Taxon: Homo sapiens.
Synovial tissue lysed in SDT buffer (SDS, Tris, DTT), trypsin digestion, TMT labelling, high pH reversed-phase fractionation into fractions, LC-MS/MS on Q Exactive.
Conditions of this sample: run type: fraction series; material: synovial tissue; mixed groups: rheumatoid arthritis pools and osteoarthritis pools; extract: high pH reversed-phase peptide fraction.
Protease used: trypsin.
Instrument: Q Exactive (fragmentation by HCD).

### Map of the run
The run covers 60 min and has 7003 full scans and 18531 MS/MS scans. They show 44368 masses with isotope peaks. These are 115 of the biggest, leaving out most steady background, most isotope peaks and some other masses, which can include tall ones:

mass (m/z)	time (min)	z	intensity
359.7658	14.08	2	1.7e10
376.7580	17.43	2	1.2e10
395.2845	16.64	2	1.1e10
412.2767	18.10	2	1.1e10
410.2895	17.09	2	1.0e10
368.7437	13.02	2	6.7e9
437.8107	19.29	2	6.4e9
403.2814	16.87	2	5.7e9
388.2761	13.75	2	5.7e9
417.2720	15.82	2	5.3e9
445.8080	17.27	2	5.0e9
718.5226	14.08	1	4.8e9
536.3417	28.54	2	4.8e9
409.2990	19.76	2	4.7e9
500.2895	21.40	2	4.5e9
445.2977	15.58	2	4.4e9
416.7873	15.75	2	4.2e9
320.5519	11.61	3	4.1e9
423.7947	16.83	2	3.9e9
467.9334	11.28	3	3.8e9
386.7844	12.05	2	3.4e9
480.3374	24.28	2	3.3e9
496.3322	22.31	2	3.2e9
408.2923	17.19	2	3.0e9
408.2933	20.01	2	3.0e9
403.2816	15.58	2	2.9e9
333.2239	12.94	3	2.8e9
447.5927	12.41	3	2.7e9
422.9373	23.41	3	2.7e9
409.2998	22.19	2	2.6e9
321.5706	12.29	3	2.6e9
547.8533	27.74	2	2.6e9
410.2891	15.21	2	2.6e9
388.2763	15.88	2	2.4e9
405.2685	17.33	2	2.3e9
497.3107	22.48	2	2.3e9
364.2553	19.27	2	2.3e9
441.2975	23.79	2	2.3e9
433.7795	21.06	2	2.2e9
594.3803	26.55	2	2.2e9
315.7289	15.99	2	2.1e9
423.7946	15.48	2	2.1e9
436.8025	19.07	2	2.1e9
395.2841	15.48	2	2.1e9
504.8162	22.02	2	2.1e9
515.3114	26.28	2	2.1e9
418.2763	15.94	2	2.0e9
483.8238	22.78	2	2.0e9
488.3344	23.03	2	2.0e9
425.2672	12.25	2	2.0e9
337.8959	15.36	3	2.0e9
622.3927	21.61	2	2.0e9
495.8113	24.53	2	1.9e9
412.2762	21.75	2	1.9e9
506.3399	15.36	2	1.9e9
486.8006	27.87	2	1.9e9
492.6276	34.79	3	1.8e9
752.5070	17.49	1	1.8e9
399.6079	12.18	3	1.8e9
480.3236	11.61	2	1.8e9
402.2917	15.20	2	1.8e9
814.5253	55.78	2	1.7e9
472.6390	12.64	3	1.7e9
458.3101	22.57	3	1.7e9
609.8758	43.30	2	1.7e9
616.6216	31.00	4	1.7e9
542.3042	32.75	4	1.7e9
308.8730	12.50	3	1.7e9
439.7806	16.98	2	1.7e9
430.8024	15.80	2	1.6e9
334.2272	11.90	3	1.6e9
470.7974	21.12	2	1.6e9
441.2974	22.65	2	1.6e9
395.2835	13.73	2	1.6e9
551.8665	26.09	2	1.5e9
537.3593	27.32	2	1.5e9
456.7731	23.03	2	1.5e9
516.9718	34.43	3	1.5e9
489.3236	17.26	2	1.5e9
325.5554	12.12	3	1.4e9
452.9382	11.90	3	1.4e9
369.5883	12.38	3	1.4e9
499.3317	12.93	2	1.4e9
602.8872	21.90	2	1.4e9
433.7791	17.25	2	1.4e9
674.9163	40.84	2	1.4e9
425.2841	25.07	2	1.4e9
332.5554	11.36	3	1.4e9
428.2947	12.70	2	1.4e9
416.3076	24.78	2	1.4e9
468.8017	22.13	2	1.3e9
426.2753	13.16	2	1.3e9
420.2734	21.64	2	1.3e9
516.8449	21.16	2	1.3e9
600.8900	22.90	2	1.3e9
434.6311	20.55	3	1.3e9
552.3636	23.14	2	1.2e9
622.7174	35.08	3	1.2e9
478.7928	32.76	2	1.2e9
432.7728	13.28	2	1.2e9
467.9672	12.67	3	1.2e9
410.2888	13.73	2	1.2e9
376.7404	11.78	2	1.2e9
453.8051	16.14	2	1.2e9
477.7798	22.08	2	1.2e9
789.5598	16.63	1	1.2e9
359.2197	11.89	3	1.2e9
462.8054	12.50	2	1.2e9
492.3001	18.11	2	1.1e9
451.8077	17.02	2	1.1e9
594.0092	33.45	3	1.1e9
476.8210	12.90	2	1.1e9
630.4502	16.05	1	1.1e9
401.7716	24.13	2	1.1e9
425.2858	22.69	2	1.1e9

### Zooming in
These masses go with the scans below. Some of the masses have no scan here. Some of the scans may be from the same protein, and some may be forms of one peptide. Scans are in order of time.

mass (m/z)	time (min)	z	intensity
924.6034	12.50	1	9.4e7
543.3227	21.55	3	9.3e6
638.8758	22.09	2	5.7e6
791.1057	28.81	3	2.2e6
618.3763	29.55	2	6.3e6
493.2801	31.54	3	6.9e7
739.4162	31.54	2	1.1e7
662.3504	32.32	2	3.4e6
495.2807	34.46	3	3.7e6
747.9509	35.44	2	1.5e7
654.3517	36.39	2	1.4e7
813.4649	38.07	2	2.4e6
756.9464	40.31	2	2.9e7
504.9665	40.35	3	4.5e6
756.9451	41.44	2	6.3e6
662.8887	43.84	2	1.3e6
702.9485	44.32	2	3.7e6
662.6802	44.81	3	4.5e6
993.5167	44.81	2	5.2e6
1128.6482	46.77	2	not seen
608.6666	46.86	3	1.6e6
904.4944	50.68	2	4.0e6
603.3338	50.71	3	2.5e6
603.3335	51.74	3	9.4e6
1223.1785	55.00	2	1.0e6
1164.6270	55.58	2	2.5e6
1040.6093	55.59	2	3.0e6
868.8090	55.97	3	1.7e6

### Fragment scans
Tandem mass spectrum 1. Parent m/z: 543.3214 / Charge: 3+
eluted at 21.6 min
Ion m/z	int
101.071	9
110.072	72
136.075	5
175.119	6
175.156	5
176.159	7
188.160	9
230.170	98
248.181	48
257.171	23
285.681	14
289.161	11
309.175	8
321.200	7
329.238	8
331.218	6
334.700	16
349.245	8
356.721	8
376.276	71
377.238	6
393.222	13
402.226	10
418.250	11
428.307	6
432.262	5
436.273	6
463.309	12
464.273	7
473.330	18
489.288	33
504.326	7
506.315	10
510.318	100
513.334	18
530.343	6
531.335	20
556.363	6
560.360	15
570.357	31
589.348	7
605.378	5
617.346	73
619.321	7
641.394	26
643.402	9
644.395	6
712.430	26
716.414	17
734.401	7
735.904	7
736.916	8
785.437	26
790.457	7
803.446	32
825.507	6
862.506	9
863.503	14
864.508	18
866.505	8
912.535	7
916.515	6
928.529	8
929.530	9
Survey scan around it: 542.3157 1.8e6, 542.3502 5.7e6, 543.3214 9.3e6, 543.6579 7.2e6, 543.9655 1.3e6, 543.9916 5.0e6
What each peak is: y1 (376.28), y2 (513.33), y2(2+) (257.17), y3 (570.36), y3(2+) (285.68), y4 (641.39), y4(2+) (321.20), y5 (712.43), y5(2+) (356.72), y6 (825.51), y8(2+) (506.32), b1 (331.22), b2 (418.25), b3 (489.29), b4 (617.35), b5 (716.41), b6 (803.45), b6-18 (785.44), a4 (589.35), Imm-Q (101.07), Imm-H (110.07), tag ion (230.17)
Leading candidate: (tmt)-TSAQVSLAAGHK(tmt)
Estimated confidence: 99%
Protein: von Willebrand factor A domain-containing protein 5A (VWA5A, O00534)

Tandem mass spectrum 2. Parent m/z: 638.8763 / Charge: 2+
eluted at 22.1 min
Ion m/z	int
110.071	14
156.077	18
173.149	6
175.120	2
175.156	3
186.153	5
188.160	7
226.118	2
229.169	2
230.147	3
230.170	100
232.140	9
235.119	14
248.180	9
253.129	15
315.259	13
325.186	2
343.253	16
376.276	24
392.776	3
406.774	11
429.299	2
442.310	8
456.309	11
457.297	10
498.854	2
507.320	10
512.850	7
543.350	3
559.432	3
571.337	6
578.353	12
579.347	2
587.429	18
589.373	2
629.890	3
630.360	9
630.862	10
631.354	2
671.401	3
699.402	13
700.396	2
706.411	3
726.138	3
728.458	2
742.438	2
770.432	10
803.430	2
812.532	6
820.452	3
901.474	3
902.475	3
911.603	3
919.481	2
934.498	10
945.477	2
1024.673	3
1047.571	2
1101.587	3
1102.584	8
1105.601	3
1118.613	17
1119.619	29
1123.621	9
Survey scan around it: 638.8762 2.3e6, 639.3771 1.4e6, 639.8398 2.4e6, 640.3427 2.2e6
What each peak is: y1 (376.28), y2 (507.32), y3 (578.35), y4 (706.41), y5 (820.45), y6 (934.50), b1 (343.25), b2 (457.30), b3 (571.34), b4 (699.40), b5 (770.43), b6 (901.47), y5-17 (803.43), a1 (315.26), a2 (429.30), a3 (543.35), a4 (671.40), a5 (742.44), prec-17(2+) (630.36), tag ion (230.17), prec-17(2+) 13C (630.86), b6 13C (902.48)
Leading candidate: (tmt)-LNNQAMK(tmt)
Estimated confidence: 99%
Protein: Optineurin (OPTN, Q96CV9)

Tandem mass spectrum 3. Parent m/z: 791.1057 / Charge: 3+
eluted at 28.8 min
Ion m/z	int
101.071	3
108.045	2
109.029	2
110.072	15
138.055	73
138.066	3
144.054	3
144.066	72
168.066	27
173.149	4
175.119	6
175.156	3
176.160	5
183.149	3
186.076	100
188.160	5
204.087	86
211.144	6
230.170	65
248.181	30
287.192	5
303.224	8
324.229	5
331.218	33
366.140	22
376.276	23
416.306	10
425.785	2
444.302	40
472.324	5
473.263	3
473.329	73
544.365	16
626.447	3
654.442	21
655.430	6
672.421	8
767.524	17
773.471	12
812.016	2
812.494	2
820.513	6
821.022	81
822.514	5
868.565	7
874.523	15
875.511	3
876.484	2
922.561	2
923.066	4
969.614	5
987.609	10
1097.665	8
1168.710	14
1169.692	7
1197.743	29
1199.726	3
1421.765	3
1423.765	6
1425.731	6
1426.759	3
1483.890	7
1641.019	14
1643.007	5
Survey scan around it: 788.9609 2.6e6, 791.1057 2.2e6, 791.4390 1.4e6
What each peak is: y1 (376.28), y2 (473.33), y3 (544.37), y4 (672.42), y5 (773.47), y6 (874.52), y7 (987.61), y9 (1197.74), b1 (331.22), b2 (444.30), b4 (654.44), b5 (767.52), b6 (868.57), b7 (969.61), b8 (1097.67), b9 (1168.71), a1 (303.22), a2 (416.31), a4 (626.45), HexNAc fragment oxonium (138.06), HexNAc fragment oxonium (144.07), HexNAc-2H2O oxonium (168.07), HexNAc-H2O oxonium (186.08), HexNAc oxonium (204.09), HexHexNAc oxonium (366.14), Y0(2+) (821.02), Y1(2+) (922.56), Y0 (1641.02), int(LP-28) (183.15), int(LP) (211.14), int(LPI) (324.23), Imm-Q (101.07), tag ion (230.17), Y1(2+) 13C (923.07)
Leading candidate: (tmt)-TLPILTTQAPK(tmt) with O-linked sugar of composition HexNAc2Hex2 (+730.264 Da) (unlocalised)
Estimated confidence: 90%
Protein: Collagen alpha-1(XII) chain (COL12A1, Q99715)

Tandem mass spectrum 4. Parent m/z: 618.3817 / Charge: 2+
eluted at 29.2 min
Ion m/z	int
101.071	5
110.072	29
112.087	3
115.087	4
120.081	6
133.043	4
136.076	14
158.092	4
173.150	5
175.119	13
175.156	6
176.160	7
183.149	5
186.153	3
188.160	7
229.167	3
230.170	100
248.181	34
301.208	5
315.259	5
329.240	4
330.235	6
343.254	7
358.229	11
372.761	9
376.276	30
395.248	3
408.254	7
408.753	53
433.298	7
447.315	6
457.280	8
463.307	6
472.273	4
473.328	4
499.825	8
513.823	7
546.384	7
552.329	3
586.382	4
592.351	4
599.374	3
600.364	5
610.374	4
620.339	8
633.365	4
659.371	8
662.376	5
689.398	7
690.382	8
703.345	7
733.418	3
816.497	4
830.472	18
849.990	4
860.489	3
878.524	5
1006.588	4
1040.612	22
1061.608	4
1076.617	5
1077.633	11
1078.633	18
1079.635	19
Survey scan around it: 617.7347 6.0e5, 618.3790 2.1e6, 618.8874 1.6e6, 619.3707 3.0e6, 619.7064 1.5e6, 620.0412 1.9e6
What each peak is: y1 (376.28), y2 (433.30), y3 (546.38), y6 (878.52), b1 (358.23), b2 (472.27), b4 (690.38), b6 (860.49), a1 (330.24), Imm-Q (101.07), Imm-F (120.08), tag ion (230.17)
Leading candidate: (tmt)-QNFALGK(tmt)
Estimated confidence: 90%
Protein: DCC-interacting protein 13-beta (APPL2, Q8NEU8)

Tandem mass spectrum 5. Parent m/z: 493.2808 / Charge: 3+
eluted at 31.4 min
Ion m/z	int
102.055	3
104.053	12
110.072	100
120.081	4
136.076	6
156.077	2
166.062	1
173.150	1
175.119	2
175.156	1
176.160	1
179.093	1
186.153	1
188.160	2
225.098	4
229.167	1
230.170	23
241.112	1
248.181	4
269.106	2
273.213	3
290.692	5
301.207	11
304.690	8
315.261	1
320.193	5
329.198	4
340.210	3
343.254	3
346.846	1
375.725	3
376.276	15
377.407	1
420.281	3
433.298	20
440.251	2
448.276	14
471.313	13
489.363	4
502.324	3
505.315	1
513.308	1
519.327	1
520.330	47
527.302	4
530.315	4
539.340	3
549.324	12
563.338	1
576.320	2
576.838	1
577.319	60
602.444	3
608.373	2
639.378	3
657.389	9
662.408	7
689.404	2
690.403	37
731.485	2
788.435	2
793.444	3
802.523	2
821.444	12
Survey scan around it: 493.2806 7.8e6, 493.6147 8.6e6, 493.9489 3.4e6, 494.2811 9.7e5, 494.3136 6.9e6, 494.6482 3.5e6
What each peak is: y1 (376.28), y2 (433.30), y3 (520.33), y4 (657.39), y4(2+) (329.20), y5 (788.44), b1 (301.21), b2 (448.28), b3 (577.32), b4 (690.40), b5 (821.44), y3-18 (502.32), y4-18 (639.38), y4-18(2+) (320.19), a1 (273.21), a2 (420.28), a3 (549.32), a4 (662.41), a5 (793.44), int(HS) (225.10), int(MH-28) (241.11), int(MH) (269.11), Imm-E (102.06), Imm-M (104.05), Imm-H (110.07), Imm-F (120.08), tag ion (230.17)
Leading candidate: (tmt)-AFELMHSGK(tmt)
Estimated confidence: 99%
Protein: Alcohol dehydrogenase class-3 (ADH5, P11766)

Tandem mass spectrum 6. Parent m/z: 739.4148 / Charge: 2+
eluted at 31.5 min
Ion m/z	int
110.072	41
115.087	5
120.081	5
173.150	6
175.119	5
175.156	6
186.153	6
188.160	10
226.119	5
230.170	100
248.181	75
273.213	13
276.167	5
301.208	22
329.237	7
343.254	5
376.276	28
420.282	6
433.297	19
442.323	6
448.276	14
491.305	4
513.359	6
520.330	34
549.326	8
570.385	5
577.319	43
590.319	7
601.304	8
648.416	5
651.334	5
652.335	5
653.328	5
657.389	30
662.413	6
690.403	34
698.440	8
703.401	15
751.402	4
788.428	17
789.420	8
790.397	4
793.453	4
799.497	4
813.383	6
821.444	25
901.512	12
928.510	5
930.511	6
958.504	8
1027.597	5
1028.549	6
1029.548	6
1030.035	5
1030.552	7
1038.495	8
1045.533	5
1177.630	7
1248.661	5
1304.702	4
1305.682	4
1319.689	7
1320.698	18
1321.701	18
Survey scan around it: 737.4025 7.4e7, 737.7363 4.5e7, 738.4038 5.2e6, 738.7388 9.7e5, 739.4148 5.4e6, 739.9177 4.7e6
Same neutral mass as scan 5, at another charge and at about the same time. The peaks in common include scan 5's b3, b4, b5, y1, y2, y3, y4 and y5.
What each peak is: y1 (376.28), y2 (433.30), y3 (520.33), y4 (657.39), y5 (788.43), y6 (901.51), y7 (1030.55), y8 (1177.63), b1 (301.21), b2 (448.28), b3 (577.32), b4 (690.40), b5 (821.44), b6 (958.50), b7 (1045.53), a1 (273.21), a2 (420.28), a3 (549.33), a4 (662.41), a5 (793.45), a6 (930.51), Imm-H (110.07), Imm-F (120.08), tag ion (230.17)
Leading candidate: (tmt)-AFELMHSGK(tmt)
Estimated confidence: 99%
Protein: Alcohol dehydrogenase class-3 (ADH5, P11766)

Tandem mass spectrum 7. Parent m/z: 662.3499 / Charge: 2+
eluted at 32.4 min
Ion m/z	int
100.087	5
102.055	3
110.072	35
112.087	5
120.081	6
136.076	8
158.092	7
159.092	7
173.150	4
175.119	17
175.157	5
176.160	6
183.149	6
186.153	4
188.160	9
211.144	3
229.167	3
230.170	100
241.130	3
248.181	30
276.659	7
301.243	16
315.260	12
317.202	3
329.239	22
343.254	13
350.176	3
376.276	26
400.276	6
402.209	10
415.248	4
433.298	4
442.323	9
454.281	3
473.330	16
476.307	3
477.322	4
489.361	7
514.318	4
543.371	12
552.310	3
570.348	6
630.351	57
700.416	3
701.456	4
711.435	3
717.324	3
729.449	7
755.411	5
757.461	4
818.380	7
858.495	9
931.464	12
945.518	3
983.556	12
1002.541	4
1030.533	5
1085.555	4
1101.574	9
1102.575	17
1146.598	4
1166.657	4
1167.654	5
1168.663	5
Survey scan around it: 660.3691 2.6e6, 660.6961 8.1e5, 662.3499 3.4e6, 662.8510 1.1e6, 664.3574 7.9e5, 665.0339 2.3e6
What each peak is: y1 (175.12), b1 (329.24), b2 (442.32), b3 (543.37), b4 (729.45), b5 (858.50), b6 (945.52), b7 (1002.54), y1-17 (158.09), y4-64 (402.21), y7-64 (818.38), y8-64 (931.46), b4-18 (711.44), a1 (301.24), a4 (701.46), prec-64(2+) (630.35), Imm-E (102.06), Imm-R-17 (112.09), Imm-W (159.09), tag ion (230.17)
Leading candidate: (tmt)-VLTWESGM(ox)R
Estimated confidence: 99%
Protein: Collagen alpha-1(XII) chain (COL12A1, Q99715)

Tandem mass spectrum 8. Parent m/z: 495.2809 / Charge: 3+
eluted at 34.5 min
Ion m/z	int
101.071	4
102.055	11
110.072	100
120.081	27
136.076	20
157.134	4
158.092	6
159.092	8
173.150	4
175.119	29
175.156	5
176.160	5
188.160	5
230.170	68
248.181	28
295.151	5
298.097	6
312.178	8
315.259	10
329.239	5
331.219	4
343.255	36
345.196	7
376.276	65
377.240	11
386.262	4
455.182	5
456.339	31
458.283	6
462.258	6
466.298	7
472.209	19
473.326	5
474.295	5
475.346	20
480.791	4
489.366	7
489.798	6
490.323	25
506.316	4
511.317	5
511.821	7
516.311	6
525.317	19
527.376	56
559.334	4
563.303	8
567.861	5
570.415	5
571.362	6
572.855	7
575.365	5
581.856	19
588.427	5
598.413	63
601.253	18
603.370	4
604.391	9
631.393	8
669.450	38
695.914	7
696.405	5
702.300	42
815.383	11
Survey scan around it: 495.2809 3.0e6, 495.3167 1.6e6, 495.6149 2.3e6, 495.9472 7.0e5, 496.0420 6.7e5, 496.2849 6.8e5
What each peak is: y1 (175.12), y2 (312.18), y3 (472.21), y4 (601.25), y5 (702.30), y6 (815.38), b1 (343.26), b2 (456.34), b3 (527.38), b4 (598.41), b5 (669.45), y1-17 (158.09), y2-17 (295.15), y3-17 (455.18), a1 (315.26), a4 (570.42), int(C(cam)H) (298.10), Imm-E (102.06), Imm-H (110.07), tag ion (230.17)
Leading candidate: (tmt)-ILAAALTEC(cam)HR
Estimated confidence: 99%
Protein: Ran GTPase-activating protein 1 (RANGAP1, P46060)

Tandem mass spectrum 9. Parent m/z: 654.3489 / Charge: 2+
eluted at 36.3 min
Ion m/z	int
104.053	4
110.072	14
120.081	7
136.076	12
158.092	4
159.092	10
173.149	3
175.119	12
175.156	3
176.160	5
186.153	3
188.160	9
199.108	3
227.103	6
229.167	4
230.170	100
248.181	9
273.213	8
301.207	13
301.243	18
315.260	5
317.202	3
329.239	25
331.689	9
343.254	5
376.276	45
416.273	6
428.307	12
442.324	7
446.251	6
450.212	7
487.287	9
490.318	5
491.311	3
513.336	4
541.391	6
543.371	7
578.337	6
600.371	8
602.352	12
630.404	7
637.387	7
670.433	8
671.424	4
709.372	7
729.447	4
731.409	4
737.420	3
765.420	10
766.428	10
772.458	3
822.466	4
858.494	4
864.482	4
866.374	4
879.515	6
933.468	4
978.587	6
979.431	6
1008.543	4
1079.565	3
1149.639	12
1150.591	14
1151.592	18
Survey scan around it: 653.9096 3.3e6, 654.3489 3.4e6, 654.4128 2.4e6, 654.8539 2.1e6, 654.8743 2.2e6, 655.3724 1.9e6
Relative to scan 7, the neutral mass is about 16.00 Da lighter. Shared peaks include that scan's b1, b2, b3, b4, b5 and y1.
What each peak is: y1 (175.12), y4 (450.21), y7 (866.37), b1 (329.24), b2 (442.32), b3 (543.37), b4 (729.45), b5 (858.49), y1-17 (158.09), a1 (301.24), Imm-M (104.05), Imm-W (159.09), tag ion (230.17)
Leading candidate: (tmt)-VLTWESGMR
Estimated confidence: 90%
Protein: Collagen alpha-1(XII) chain (COL12A1, Q99715)
Probably co-isolated: (tmt)-VVIEFNK(tmt) (2+), giving y1 (376.28), b2 (428.31), y2 (490.32), b3 (541.39), y3 (637.39), b4 (670.43), y4 (766.43), y5 (879.52), y6 (978.59)

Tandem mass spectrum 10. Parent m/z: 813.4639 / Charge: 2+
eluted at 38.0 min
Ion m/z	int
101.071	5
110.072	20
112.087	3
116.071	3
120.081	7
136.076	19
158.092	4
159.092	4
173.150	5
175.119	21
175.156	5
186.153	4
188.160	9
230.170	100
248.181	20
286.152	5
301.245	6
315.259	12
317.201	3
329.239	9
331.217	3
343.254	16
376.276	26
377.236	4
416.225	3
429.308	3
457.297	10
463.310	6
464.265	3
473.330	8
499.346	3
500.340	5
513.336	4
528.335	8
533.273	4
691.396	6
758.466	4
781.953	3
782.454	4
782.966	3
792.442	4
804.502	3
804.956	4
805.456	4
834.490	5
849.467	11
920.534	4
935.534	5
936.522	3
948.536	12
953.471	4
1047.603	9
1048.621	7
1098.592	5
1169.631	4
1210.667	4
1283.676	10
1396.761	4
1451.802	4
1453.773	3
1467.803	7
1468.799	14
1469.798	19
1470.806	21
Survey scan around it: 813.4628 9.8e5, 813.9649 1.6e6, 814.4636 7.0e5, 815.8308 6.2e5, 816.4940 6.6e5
What each peak is: y1 (175.12), y7 (834.49), y8 (935.53), y9 (1098.59), y10 (1169.63), y11 (1283.68), b1 (343.25), b2 (457.30), b3 (528.34), b4 (691.40), b5 (792.44), b6 (849.47), b7 (948.54), b8 (1047.60), b9 (1210.67), b11 (1451.80), y1-17 (158.09), y2-17 (286.15), a1 (315.26), a3 (500.34), prec-17(2+) (804.96), Imm-Q (101.07), Imm-R-17 (112.09), Imm-Y (136.08), tag ion (230.17), prec-17(2+) 13C (805.46)
Leading candidate: (tmt)-LNAYTGVVYLQR
Estimated confidence: 99%
Protein: Fibulin-2 (FBLN2, P98095)

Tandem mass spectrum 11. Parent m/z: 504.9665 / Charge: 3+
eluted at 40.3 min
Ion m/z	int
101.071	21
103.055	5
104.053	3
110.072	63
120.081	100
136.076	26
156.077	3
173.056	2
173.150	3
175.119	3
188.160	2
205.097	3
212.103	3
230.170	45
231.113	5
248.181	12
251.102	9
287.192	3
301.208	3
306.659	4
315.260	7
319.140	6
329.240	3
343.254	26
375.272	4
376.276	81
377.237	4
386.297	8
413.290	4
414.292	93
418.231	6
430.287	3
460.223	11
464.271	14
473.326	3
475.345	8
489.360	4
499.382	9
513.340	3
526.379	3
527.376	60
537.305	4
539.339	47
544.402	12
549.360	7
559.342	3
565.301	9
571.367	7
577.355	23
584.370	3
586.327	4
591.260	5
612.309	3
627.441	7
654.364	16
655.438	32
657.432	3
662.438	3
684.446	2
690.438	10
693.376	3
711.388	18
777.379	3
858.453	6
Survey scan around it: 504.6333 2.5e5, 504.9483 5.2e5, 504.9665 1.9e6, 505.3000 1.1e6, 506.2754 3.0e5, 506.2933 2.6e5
What each peak is: y1 (376.28), y2 (539.34), y3 (654.36), y4 (711.39), y5 (858.45), b1 (343.25), b2 (414.29), b3 (527.38), b4 (655.44), y4-18 (693.38), a1 (315.26), a2 (386.30), a3 (499.38), a4 (627.44), int(GN(deam)) (173.06), int(FG) (205.10), Imm-Q (101.07), Imm-F (120.08), Imm-Y (136.08), tag ion (230.17)
Leading candidate: (tmt)-LAIQFGN(deam)YK(tmt)
Estimated confidence: 99%
Protein: Biglycan (BGN, P21810)

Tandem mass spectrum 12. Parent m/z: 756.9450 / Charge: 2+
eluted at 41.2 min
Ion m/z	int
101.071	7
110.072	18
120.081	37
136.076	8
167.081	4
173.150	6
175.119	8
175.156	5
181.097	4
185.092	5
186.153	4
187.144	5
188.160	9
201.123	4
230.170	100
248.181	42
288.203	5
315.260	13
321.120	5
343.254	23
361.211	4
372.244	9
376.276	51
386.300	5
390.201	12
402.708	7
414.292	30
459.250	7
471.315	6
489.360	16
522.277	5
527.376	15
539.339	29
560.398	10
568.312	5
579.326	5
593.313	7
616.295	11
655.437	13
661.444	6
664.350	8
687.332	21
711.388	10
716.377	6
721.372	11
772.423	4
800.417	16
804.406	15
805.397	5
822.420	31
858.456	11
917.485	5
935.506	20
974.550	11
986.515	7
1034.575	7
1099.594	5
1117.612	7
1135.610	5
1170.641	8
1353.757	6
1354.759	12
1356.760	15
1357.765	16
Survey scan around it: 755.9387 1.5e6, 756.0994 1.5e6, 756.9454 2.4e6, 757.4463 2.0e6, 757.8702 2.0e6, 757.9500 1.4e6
The same neutral mass as scan 11, at another charge. The peaks in common include that scan's b1, b2, b3, b4, y1, y2, y4 and y5.
What each peak is: y1 (376.28), y2 (539.34), y4 (711.39), y5 (858.46), y6 (986.52), y7 (1099.59), y8 (1170.64), b1 (343.25), b2 (414.29), b3 (527.38), b4 (655.44), b7 (974.55), a1 (315.26), a2 (386.30), Imm-Q (101.07), Imm-F (120.08), Imm-Y (136.08), tag ion (230.17)
Leading candidate: (tmt)-LAIQFGN(deam)YK(tmt)
Estimated confidence: 95%
Protein: Biglycan (BGN, P21810)

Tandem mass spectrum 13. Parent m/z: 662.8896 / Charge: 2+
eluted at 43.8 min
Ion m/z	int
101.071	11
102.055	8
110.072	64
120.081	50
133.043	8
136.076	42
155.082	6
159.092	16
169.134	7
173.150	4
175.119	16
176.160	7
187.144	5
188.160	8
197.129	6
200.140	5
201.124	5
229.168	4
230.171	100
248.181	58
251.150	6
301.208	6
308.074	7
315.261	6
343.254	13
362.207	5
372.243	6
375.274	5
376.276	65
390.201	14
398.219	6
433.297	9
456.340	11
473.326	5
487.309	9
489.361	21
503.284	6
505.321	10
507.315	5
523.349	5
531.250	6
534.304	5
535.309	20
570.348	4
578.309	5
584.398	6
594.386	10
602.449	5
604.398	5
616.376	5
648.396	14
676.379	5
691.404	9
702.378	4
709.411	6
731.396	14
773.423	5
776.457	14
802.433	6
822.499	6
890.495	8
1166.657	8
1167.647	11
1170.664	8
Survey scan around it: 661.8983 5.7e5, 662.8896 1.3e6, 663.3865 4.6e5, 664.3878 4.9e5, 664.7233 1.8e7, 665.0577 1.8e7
What each peak is: y1 (376.28), y2 (523.35), y3 (594.39), y4 (709.41), y5 (822.50), b1 (390.20), b2 (503.28), b3 (616.38), b4 (731.40), b5 (802.43), y4-18 (691.40), a1 (362.21), Imm-F (120.08), Imm-C(cam) (133.04), tag ion (230.17)
Leading candidate: (tmt)-C(cam)ILDAFK(tmt)
Estimated confidence: 99%
Protein: Antiviral innate immune response receptor RIG-I (RIGI, O95786)

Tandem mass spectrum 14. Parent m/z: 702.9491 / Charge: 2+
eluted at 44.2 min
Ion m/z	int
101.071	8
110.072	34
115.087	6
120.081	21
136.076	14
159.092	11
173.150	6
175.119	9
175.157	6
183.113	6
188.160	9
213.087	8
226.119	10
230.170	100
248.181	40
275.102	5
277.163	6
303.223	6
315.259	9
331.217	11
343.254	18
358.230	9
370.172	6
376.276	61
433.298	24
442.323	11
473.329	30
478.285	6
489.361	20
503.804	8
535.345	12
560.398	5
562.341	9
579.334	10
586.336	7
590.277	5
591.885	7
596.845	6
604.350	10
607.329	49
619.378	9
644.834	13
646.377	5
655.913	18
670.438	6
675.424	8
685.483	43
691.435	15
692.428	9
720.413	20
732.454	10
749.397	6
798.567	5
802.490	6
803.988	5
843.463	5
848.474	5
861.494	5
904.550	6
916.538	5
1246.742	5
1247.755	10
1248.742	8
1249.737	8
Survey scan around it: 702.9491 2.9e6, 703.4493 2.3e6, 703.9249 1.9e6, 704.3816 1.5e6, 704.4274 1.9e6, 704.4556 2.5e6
What each peak is: y1 (376.28), y2 (489.36), y4 (685.48), y5 (798.57), b1 (331.22), b2 (478.29), b3 (607.33), b4 (720.41), b6 (916.54), a1 (303.22), a3 (579.33), Imm-F (120.08), tag ion (230.17)
Leading candidate: (tmt)-TFEIPVIK(tmt)
Estimated confidence: 99%
Protein: Antiviral innate immune response receptor RIG-I (RIGI, O95786)

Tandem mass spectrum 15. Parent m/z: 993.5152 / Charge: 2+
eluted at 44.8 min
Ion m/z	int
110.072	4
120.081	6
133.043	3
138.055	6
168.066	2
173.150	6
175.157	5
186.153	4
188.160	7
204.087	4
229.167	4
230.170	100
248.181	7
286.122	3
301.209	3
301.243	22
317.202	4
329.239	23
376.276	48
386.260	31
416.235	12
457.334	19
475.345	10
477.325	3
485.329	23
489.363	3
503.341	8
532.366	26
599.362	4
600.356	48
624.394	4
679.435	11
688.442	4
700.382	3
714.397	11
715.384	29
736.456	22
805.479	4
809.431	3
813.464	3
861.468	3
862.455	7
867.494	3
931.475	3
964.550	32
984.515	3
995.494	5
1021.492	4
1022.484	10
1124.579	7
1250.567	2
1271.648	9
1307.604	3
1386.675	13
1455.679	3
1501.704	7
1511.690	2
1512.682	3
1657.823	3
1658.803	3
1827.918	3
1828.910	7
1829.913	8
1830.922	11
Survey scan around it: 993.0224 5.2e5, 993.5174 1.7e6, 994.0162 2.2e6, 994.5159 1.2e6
What each peak is: y1 (376.28), y2 (475.35), y3 (532.37), y4 (679.44), y5 (736.46), y6 (867.49), y7 (964.55), y8 (1124.58), y9 (1271.65), y10 (1386.68), y11 (1501.70), b1 (329.24), b2 (386.26), b3 (485.33), b4 (600.36), b5 (715.38), b6 (862.46), b7 (1022.48), b9 (1250.57), b10 (1307.60), b12 (1511.69), a1 (301.24), a3 (457.33), prec-18(2+) (984.52), int(PMG) (286.12), Imm-F (120.08), Imm-C(cam) (133.04), tag ion (230.17), b12 13C (1512.68)
Leading candidate: (tmt)-VGVN(deam)DFC(cam)PMGFGVK(tmt)
Estimated confidence: 99%
Protein: Biglycan (BGN, P21810)

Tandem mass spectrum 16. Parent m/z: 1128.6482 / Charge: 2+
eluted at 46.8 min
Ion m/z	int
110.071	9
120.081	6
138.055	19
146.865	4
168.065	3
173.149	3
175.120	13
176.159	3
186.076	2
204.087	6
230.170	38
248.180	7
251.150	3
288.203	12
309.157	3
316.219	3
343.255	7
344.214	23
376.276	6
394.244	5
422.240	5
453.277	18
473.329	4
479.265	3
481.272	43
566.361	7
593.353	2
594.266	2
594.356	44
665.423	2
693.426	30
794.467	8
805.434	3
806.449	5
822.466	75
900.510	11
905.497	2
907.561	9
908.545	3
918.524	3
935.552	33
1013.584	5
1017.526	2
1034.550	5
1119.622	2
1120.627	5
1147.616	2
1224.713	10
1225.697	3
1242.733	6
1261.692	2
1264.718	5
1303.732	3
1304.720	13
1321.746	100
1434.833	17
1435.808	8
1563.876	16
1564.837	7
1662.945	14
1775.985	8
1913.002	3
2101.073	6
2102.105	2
What each peak is: y1 (175.12), y2 (288.20), y8 (900.51), y12 (1321.75), y13 (1434.83), y14 (1563.88), y15 (1662.95), b1 (344.21), b2 (481.27), b3 (594.36), b4 (693.43), b5 (822.47), b6 (935.55), y12-18 (1303.73), y12-17 (1304.72), b5-17 (805.43), b6-17 (918.52), b9-18 (1225.70), a1 (316.22), a2 (453.28), a3 (566.36), a6 (907.56), int(HL) (251.15), int(PPN) (309.16), int(IPPN) (422.24), int(HLVE) (479.27), Imm-H (110.07), tag ion (230.17)
Leading candidate: (tmt)-NHLVEIPPNLPSSLVELR
Estimated confidence: 99%
Protein: Biglycan (BGN, P21810)

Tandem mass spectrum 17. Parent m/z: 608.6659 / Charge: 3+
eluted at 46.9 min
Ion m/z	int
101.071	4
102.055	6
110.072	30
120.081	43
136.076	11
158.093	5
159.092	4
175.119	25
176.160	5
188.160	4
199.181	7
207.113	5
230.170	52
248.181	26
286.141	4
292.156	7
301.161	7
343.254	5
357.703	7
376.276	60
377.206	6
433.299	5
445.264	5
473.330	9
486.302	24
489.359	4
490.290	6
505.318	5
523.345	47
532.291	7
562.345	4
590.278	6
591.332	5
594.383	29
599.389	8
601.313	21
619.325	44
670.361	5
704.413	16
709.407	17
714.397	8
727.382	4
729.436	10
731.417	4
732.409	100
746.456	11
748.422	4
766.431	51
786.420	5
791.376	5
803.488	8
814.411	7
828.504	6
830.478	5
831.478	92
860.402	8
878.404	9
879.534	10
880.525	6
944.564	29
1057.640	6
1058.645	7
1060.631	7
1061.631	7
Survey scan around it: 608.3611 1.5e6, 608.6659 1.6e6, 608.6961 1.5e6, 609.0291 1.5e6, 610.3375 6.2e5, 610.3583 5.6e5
What each peak is: y1 (175.12), y4 (486.30), y5 (599.39), y6 (746.46), b1 (377.21), b2 (490.29), b5 (791.38), y1-17 (158.09), y6-17 (729.44), b4-64 (670.36), b5-64 (727.38), b6-64 (814.41), b6-18 (860.40), a3 (591.33), Imm-E (102.06), Imm-F (120.08), tag ion (230.17)
Leading candidate: (tmt)-M(ox)IEN(deam)GSLSFLPTLR
Estimated confidence: 75%
Protein: Biglycan (BGN, P21810), if the peptide is right

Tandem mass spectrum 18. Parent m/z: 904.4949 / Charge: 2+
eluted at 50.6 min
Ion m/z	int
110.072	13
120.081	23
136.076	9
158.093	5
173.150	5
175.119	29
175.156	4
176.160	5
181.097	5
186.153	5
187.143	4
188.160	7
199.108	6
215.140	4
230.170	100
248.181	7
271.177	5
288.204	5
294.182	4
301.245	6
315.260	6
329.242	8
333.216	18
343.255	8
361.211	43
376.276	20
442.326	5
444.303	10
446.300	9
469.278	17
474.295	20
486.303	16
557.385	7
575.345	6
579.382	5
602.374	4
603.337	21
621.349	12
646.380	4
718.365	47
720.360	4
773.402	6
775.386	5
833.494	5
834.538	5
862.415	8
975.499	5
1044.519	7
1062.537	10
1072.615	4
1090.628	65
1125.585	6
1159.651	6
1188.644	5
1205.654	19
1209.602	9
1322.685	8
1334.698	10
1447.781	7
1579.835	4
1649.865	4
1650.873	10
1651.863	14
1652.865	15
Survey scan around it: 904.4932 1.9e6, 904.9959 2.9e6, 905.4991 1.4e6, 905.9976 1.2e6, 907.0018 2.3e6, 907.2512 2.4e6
What each peak is: y1 (175.12), y2 (288.20), y4 (486.30), y7 (833.49), y10 (1090.63), y11 (1205.65), y12 (1334.70), y13 (1447.78), b1 (361.21), b2 (474.30), b3 (603.34), b4 (718.37), b5 (775.39), b6 (862.42), b7 (975.50), b8 (1062.54), b9 (1209.60), b10 (1322.69), y1-17 (158.09), y2-17 (271.18), y4-17 (469.28), y10-18 (1072.62), b8-18 (1044.52), a1 (333.22), a2 (446.30), a3 (575.35), int(PT-18) (181.10), int(TL-28) (187.14), int(PT) (199.11), int(TL) (215.14), Imm-F (120.08), tag ion (230.17)
Leading candidate: (tmt)-MIEN(deam)GSLSFLPTLR
Estimated confidence: 99%
Protein: Biglycan (BGN, P21810)

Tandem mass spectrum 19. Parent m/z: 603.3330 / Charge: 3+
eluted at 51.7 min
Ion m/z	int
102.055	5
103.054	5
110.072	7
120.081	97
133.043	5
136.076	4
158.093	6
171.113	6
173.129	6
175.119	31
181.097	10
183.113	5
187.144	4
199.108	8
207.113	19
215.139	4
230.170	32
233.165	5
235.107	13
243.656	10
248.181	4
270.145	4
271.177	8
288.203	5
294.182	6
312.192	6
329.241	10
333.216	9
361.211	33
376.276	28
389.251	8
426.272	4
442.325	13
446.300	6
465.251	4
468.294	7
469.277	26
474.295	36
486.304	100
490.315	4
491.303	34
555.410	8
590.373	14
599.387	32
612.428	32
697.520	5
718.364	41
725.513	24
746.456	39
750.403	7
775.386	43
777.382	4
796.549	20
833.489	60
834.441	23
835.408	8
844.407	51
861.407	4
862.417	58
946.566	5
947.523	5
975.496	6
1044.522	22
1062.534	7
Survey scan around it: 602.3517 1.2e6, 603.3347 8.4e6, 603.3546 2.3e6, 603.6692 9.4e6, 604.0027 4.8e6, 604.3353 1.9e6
Same neutral mass as scan 18, in a different charge state. Recurring here: that scan's b5, b6, b7, b8, y1, y2, y4 and y7.
What each peak is: y1 (175.12), y2 (288.20), y3 (389.25), y4 (486.30), y4(2+) (243.66), y5 (599.39), y6 (746.46), y7 (833.49), y8 (946.57), b1 (361.21), b2 (474.30), b4 (718.36), b5 (775.39), b6 (862.42), b7 (975.50), b8 (1062.53), y1-17 (158.09), y2-17 (271.18), y4-18 (468.29), y4-17 (469.28), b6-18 (844.41), b8-18 (1044.52), a1 (333.22), a2 (446.30), int(PT-28) (171.11), int(PT-18) (181.10), int(TL-28) (187.14), int(PT) (199.11), int(SF-28) (207.11), int(TL) (215.14), int(SF) (235.11), int(LPT-18) (294.18), int(LPT) (312.19), Imm-E (102.06), Imm-F (120.08), tag ion (230.17)
Leading candidate: (tmt)-MIEN(deam)GSLSFLPTLR
Estimated confidence: 98%
Protein: Biglycan (BGN, P21810)

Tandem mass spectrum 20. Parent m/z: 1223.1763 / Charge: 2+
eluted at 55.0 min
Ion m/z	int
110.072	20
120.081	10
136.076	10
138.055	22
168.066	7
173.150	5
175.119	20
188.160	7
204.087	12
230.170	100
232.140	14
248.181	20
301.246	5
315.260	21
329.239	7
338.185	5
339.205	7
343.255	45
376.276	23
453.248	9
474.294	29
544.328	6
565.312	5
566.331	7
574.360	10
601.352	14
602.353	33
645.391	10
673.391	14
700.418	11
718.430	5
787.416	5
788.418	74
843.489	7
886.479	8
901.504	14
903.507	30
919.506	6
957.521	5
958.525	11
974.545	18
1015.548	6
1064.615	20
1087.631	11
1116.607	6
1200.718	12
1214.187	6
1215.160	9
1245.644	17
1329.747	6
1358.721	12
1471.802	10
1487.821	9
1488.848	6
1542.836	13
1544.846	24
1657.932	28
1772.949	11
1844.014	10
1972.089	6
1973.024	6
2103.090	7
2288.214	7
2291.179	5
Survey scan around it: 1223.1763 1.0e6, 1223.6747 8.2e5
What each peak is: y1 (175.12), y2 (338.19), y4 (565.31), y7 (903.51), y8 (974.55), y9 (1087.63), y10 (1200.72), y11 (1329.75), y13 (1487.82), y14 (1544.85), y15 (1657.93), y16 (1772.95), y17 (1844.01), y19 (2103.09), b1 (343.26), b2 (474.29), b3 (602.35), b4 (673.39), b5 (788.42), b6 (901.50), b7 (958.53), b8 (1015.55), b9 (1116.61), b10 (1245.64), b11 (1358.72), b12 (1471.80), b13 (1542.84), y7-17 (886.48), y8-17 (957.52), a1 (315.26), a3 (574.36), int(PLQ) (339.21), int(PLQN) (453.25), int(PLQNI) (566.33), Imm-Y (136.08), tag ion (230.17)
Leading candidate: (tmt)-LMQADLGGTEILAPLQNIYR
Estimated confidence: 99%
Protein: von Willebrand factor A domain-containing protein 5A (VWA5A, O00534)

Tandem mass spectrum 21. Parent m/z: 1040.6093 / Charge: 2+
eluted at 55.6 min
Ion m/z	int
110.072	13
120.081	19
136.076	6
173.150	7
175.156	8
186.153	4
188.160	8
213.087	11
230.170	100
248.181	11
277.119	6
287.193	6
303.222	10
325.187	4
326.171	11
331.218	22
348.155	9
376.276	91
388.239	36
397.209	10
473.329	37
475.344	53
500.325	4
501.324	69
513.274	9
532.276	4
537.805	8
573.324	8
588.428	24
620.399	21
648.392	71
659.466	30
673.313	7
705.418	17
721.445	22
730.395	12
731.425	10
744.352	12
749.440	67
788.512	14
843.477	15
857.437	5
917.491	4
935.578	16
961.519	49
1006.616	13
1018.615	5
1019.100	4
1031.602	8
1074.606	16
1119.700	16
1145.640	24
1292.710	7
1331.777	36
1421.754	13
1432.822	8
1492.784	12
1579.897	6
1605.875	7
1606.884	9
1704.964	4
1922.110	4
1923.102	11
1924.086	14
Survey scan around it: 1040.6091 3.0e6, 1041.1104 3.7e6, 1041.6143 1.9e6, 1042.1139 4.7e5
What each peak is: y1 (376.28), y2 (475.34), y3 (588.43), y4 (659.47), y5 (788.51), y6 (935.58), y7 (1006.62), y8 (1119.70), y10 (1331.78), y11 (1432.82), y12 (1579.90), b1 (331.22), b2 (388.24), b3 (501.32), b4 (648.39), b5 (749.44), b7 (961.52), b8 (1074.61), b9 (1145.64), b10 (1292.71), b11 (1421.75), b12 (1492.78), b13 (1605.88), b5-18 (731.43), a1 (303.22), a3 (473.33), a4 (620.40), a5 (721.45), prec-18(2+) (1031.60), int(PD) (213.09), int(FE) (277.12), int(PDL) (326.17), int(AFE) (348.16), int(PDLA) (397.21), Imm-F (120.08), tag ion (230.17), b13 13C (1606.88)
Leading candidate: (tmt)-TGLFTPDLAFEAIVK(tmt)
Estimated confidence: 99%
Protein: Dynamin-2 (DNM2, P50570)

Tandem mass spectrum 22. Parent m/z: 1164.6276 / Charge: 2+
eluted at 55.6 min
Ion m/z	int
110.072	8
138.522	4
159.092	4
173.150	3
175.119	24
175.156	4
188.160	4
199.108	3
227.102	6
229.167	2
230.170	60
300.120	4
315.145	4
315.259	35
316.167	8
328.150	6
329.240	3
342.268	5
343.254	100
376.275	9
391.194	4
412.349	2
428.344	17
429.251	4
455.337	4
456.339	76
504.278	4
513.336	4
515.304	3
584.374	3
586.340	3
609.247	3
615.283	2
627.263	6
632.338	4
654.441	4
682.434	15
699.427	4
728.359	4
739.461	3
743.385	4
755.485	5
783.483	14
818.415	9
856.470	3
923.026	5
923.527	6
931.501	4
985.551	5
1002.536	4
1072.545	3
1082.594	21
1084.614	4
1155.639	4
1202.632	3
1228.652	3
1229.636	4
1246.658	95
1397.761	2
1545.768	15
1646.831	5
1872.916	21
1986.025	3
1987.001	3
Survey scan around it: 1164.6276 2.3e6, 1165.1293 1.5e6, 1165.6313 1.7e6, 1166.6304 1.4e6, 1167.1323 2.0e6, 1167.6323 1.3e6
What each peak is: y1 (175.12), y3 (391.19), y4 (504.28), y5 (632.34), y6 (818.42), y7 (931.50), y8 (1002.54), y10 (1246.66), y13 (1545.77), y14 (1646.83), y16 (1872.92), b1 (343.25), b2 (456.34), b4 (682.43), b5 (783.48), b8 (1082.59), b11 (1397.76), y10-18 (1228.65), y10-17 (1229.64), a1 (315.26), a2 (428.34), a4 (654.44), a5 (755.49), int(TP) (199.11), int(PE) (227.10), int(PSD) (300.12), int(WQ) (315.15), int(PFA) (316.17), int(PET) (328.15), int(PFAI) (429.25), int(PETPSD) (627.26), int(PFAIWQ) (743.39), Imm-W (159.09), tag ion (230.17)
Leading candidate: (tmt)-LLPETPSDPFAIWQITDR
Estimated confidence: 99%
Protein: Collagen alpha-1(XII) chain (COL12A1, Q99715)

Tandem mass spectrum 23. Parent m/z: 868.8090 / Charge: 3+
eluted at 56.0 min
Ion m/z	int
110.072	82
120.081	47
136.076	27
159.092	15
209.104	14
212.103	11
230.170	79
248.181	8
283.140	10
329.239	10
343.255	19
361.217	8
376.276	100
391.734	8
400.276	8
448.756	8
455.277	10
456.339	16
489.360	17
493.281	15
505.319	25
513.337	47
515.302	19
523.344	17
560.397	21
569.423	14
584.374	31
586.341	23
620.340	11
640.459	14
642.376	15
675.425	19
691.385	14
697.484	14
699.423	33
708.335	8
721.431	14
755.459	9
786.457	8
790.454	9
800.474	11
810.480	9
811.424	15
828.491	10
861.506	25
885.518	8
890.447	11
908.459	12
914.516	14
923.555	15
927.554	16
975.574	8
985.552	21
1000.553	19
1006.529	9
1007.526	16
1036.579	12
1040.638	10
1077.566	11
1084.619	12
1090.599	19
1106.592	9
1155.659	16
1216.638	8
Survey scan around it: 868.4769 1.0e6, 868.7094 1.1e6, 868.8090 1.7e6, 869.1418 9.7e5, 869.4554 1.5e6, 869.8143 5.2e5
What each peak is: y1 (376.28), y2 (505.32), y3 (620.34), y4 (691.39), y5 (790.45), y7 (1006.53), y8 (1077.57), b1 (343.26), b2 (400.28), b6 (828.49), b7 (927.55), b8 (1040.64), b6-18 (810.48), tag ion (230.17)
Leading candidate: (tmt)-LGIPMSVLMGAN(deam)IASEVADEK(tmt)
Estimated confidence: 55%
Other possibilities: (tmt)-LGIPMSVLMGANIASEVADEK(tmt) at M+1, probability 35%
A deamidated peptide is hard to tell from a heavier isotope of the unmodified one.
Protein: Glycerol-3-phosphate dehydrogenase [NAD(+)], cytoplasmic (GPD1, P21695)

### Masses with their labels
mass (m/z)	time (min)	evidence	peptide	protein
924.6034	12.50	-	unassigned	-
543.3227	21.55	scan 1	(tmt)-TSAQVSLAAGHK(tmt)	VWA5A
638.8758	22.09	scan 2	(tmt)-LNNQAMK(tmt)	OPTN
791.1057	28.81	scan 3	(tmt)-TLPILTTQAPK(tmt), carrying O-linked sugar of composition HexNAc2Hex2 (+730.264 Da) at an undetermined site	COL12A1
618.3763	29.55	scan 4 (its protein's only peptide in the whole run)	(tmt)-QNFALGK(tmt)	APPL2 (rests on one peptide)
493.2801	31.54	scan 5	(tmt)-AFELMHSGK(tmt)	ADH5
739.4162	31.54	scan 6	(tmt)-AFELMHSGK(tmt)	ADH5
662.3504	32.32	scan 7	(tmt)-VLTWESGM(ox)R	COL12A1
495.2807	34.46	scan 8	(tmt)-ILAAALTEC(cam)HR	RANGAP1
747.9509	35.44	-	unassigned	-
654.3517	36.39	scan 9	(tmt)-VLTWESGMR	COL12A1
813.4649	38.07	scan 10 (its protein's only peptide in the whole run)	(tmt)-LNAYTGVVYLQR	FBLN2 (rests on one peptide)
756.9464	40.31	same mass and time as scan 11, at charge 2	(tmt)-LAIQFGN(deam)YK(tmt)	BGN
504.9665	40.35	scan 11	(tmt)-LAIQFGN(deam)YK(tmt)	BGN
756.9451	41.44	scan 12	(tmt)-LAIQFGN(deam)YK(tmt)	BGN
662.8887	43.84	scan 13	(tmt)-C(cam)ILDAFK(tmt)	RIGI
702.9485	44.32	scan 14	(tmt)-TFEIPVIK(tmt)	RIGI
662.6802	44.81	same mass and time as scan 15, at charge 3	(tmt)-VGVN(deam)DFC(cam)PMGFGVK(tmt)	BGN
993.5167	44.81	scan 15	(tmt)-VGVN(deam)DFC(cam)PMGFGVK(tmt)	BGN
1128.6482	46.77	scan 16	(tmt)-NHLVEIPPNLPSSLVELR	BGN
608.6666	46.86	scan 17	(tmt)-M(ox)IEN(deam)GSLSFLPTLR (uncertain)	BGN, if the peptide is right
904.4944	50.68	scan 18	(tmt)-MIEN(deam)GSLSFLPTLR	BGN
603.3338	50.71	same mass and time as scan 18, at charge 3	(tmt)-MIEN(deam)GSLSFLPTLR	BGN
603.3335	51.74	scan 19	(tmt)-MIEN(deam)GSLSFLPTLR	BGN
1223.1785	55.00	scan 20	(tmt)-LMQADLGGTEILAPLQNIYR	VWA5A
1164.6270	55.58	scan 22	(tmt)-LLPETPSDPFAIWQITDR	COL12A1
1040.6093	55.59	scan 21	(tmt)-TGLFTPDLAFEAIVK(tmt)	DNM2
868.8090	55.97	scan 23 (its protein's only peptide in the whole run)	(tmt)-LGIPMSVLMGAN(deam)IASEVADEK(tmt) (uncertain)	GPD1 (rests on one peptide)

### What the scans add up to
- Scans 1 and 20: 2 peptides of von Willebrand factor A domain-containing protein 5A (VWA5A, O00534). These scans cover residues 212-223 and 359-378 of its 786 residues.
- Scans 3, 7, 9 and 22: 3 peptides of Collagen alpha-1(XII) chain (COL12A1, Q99715). These scans cover residues 1743-1753, 2414-2422 and 2585-2602 of its 3063 residues.
- Scans 11, 12, 15, 16, 18 and 19: 4 peptides of Biglycan (BGN, P21810). These scans cover residues 148-165, 267-280, 315-328 and 359-367 of its 368 residues. Scan 17 may belong here too.
- Scans 13 and 14: 2 peptides of Antiviral innate immune response receptor RIG-I (RIGI, O95786). These scans cover residues 680-686 and 881-888 of its 925 residues.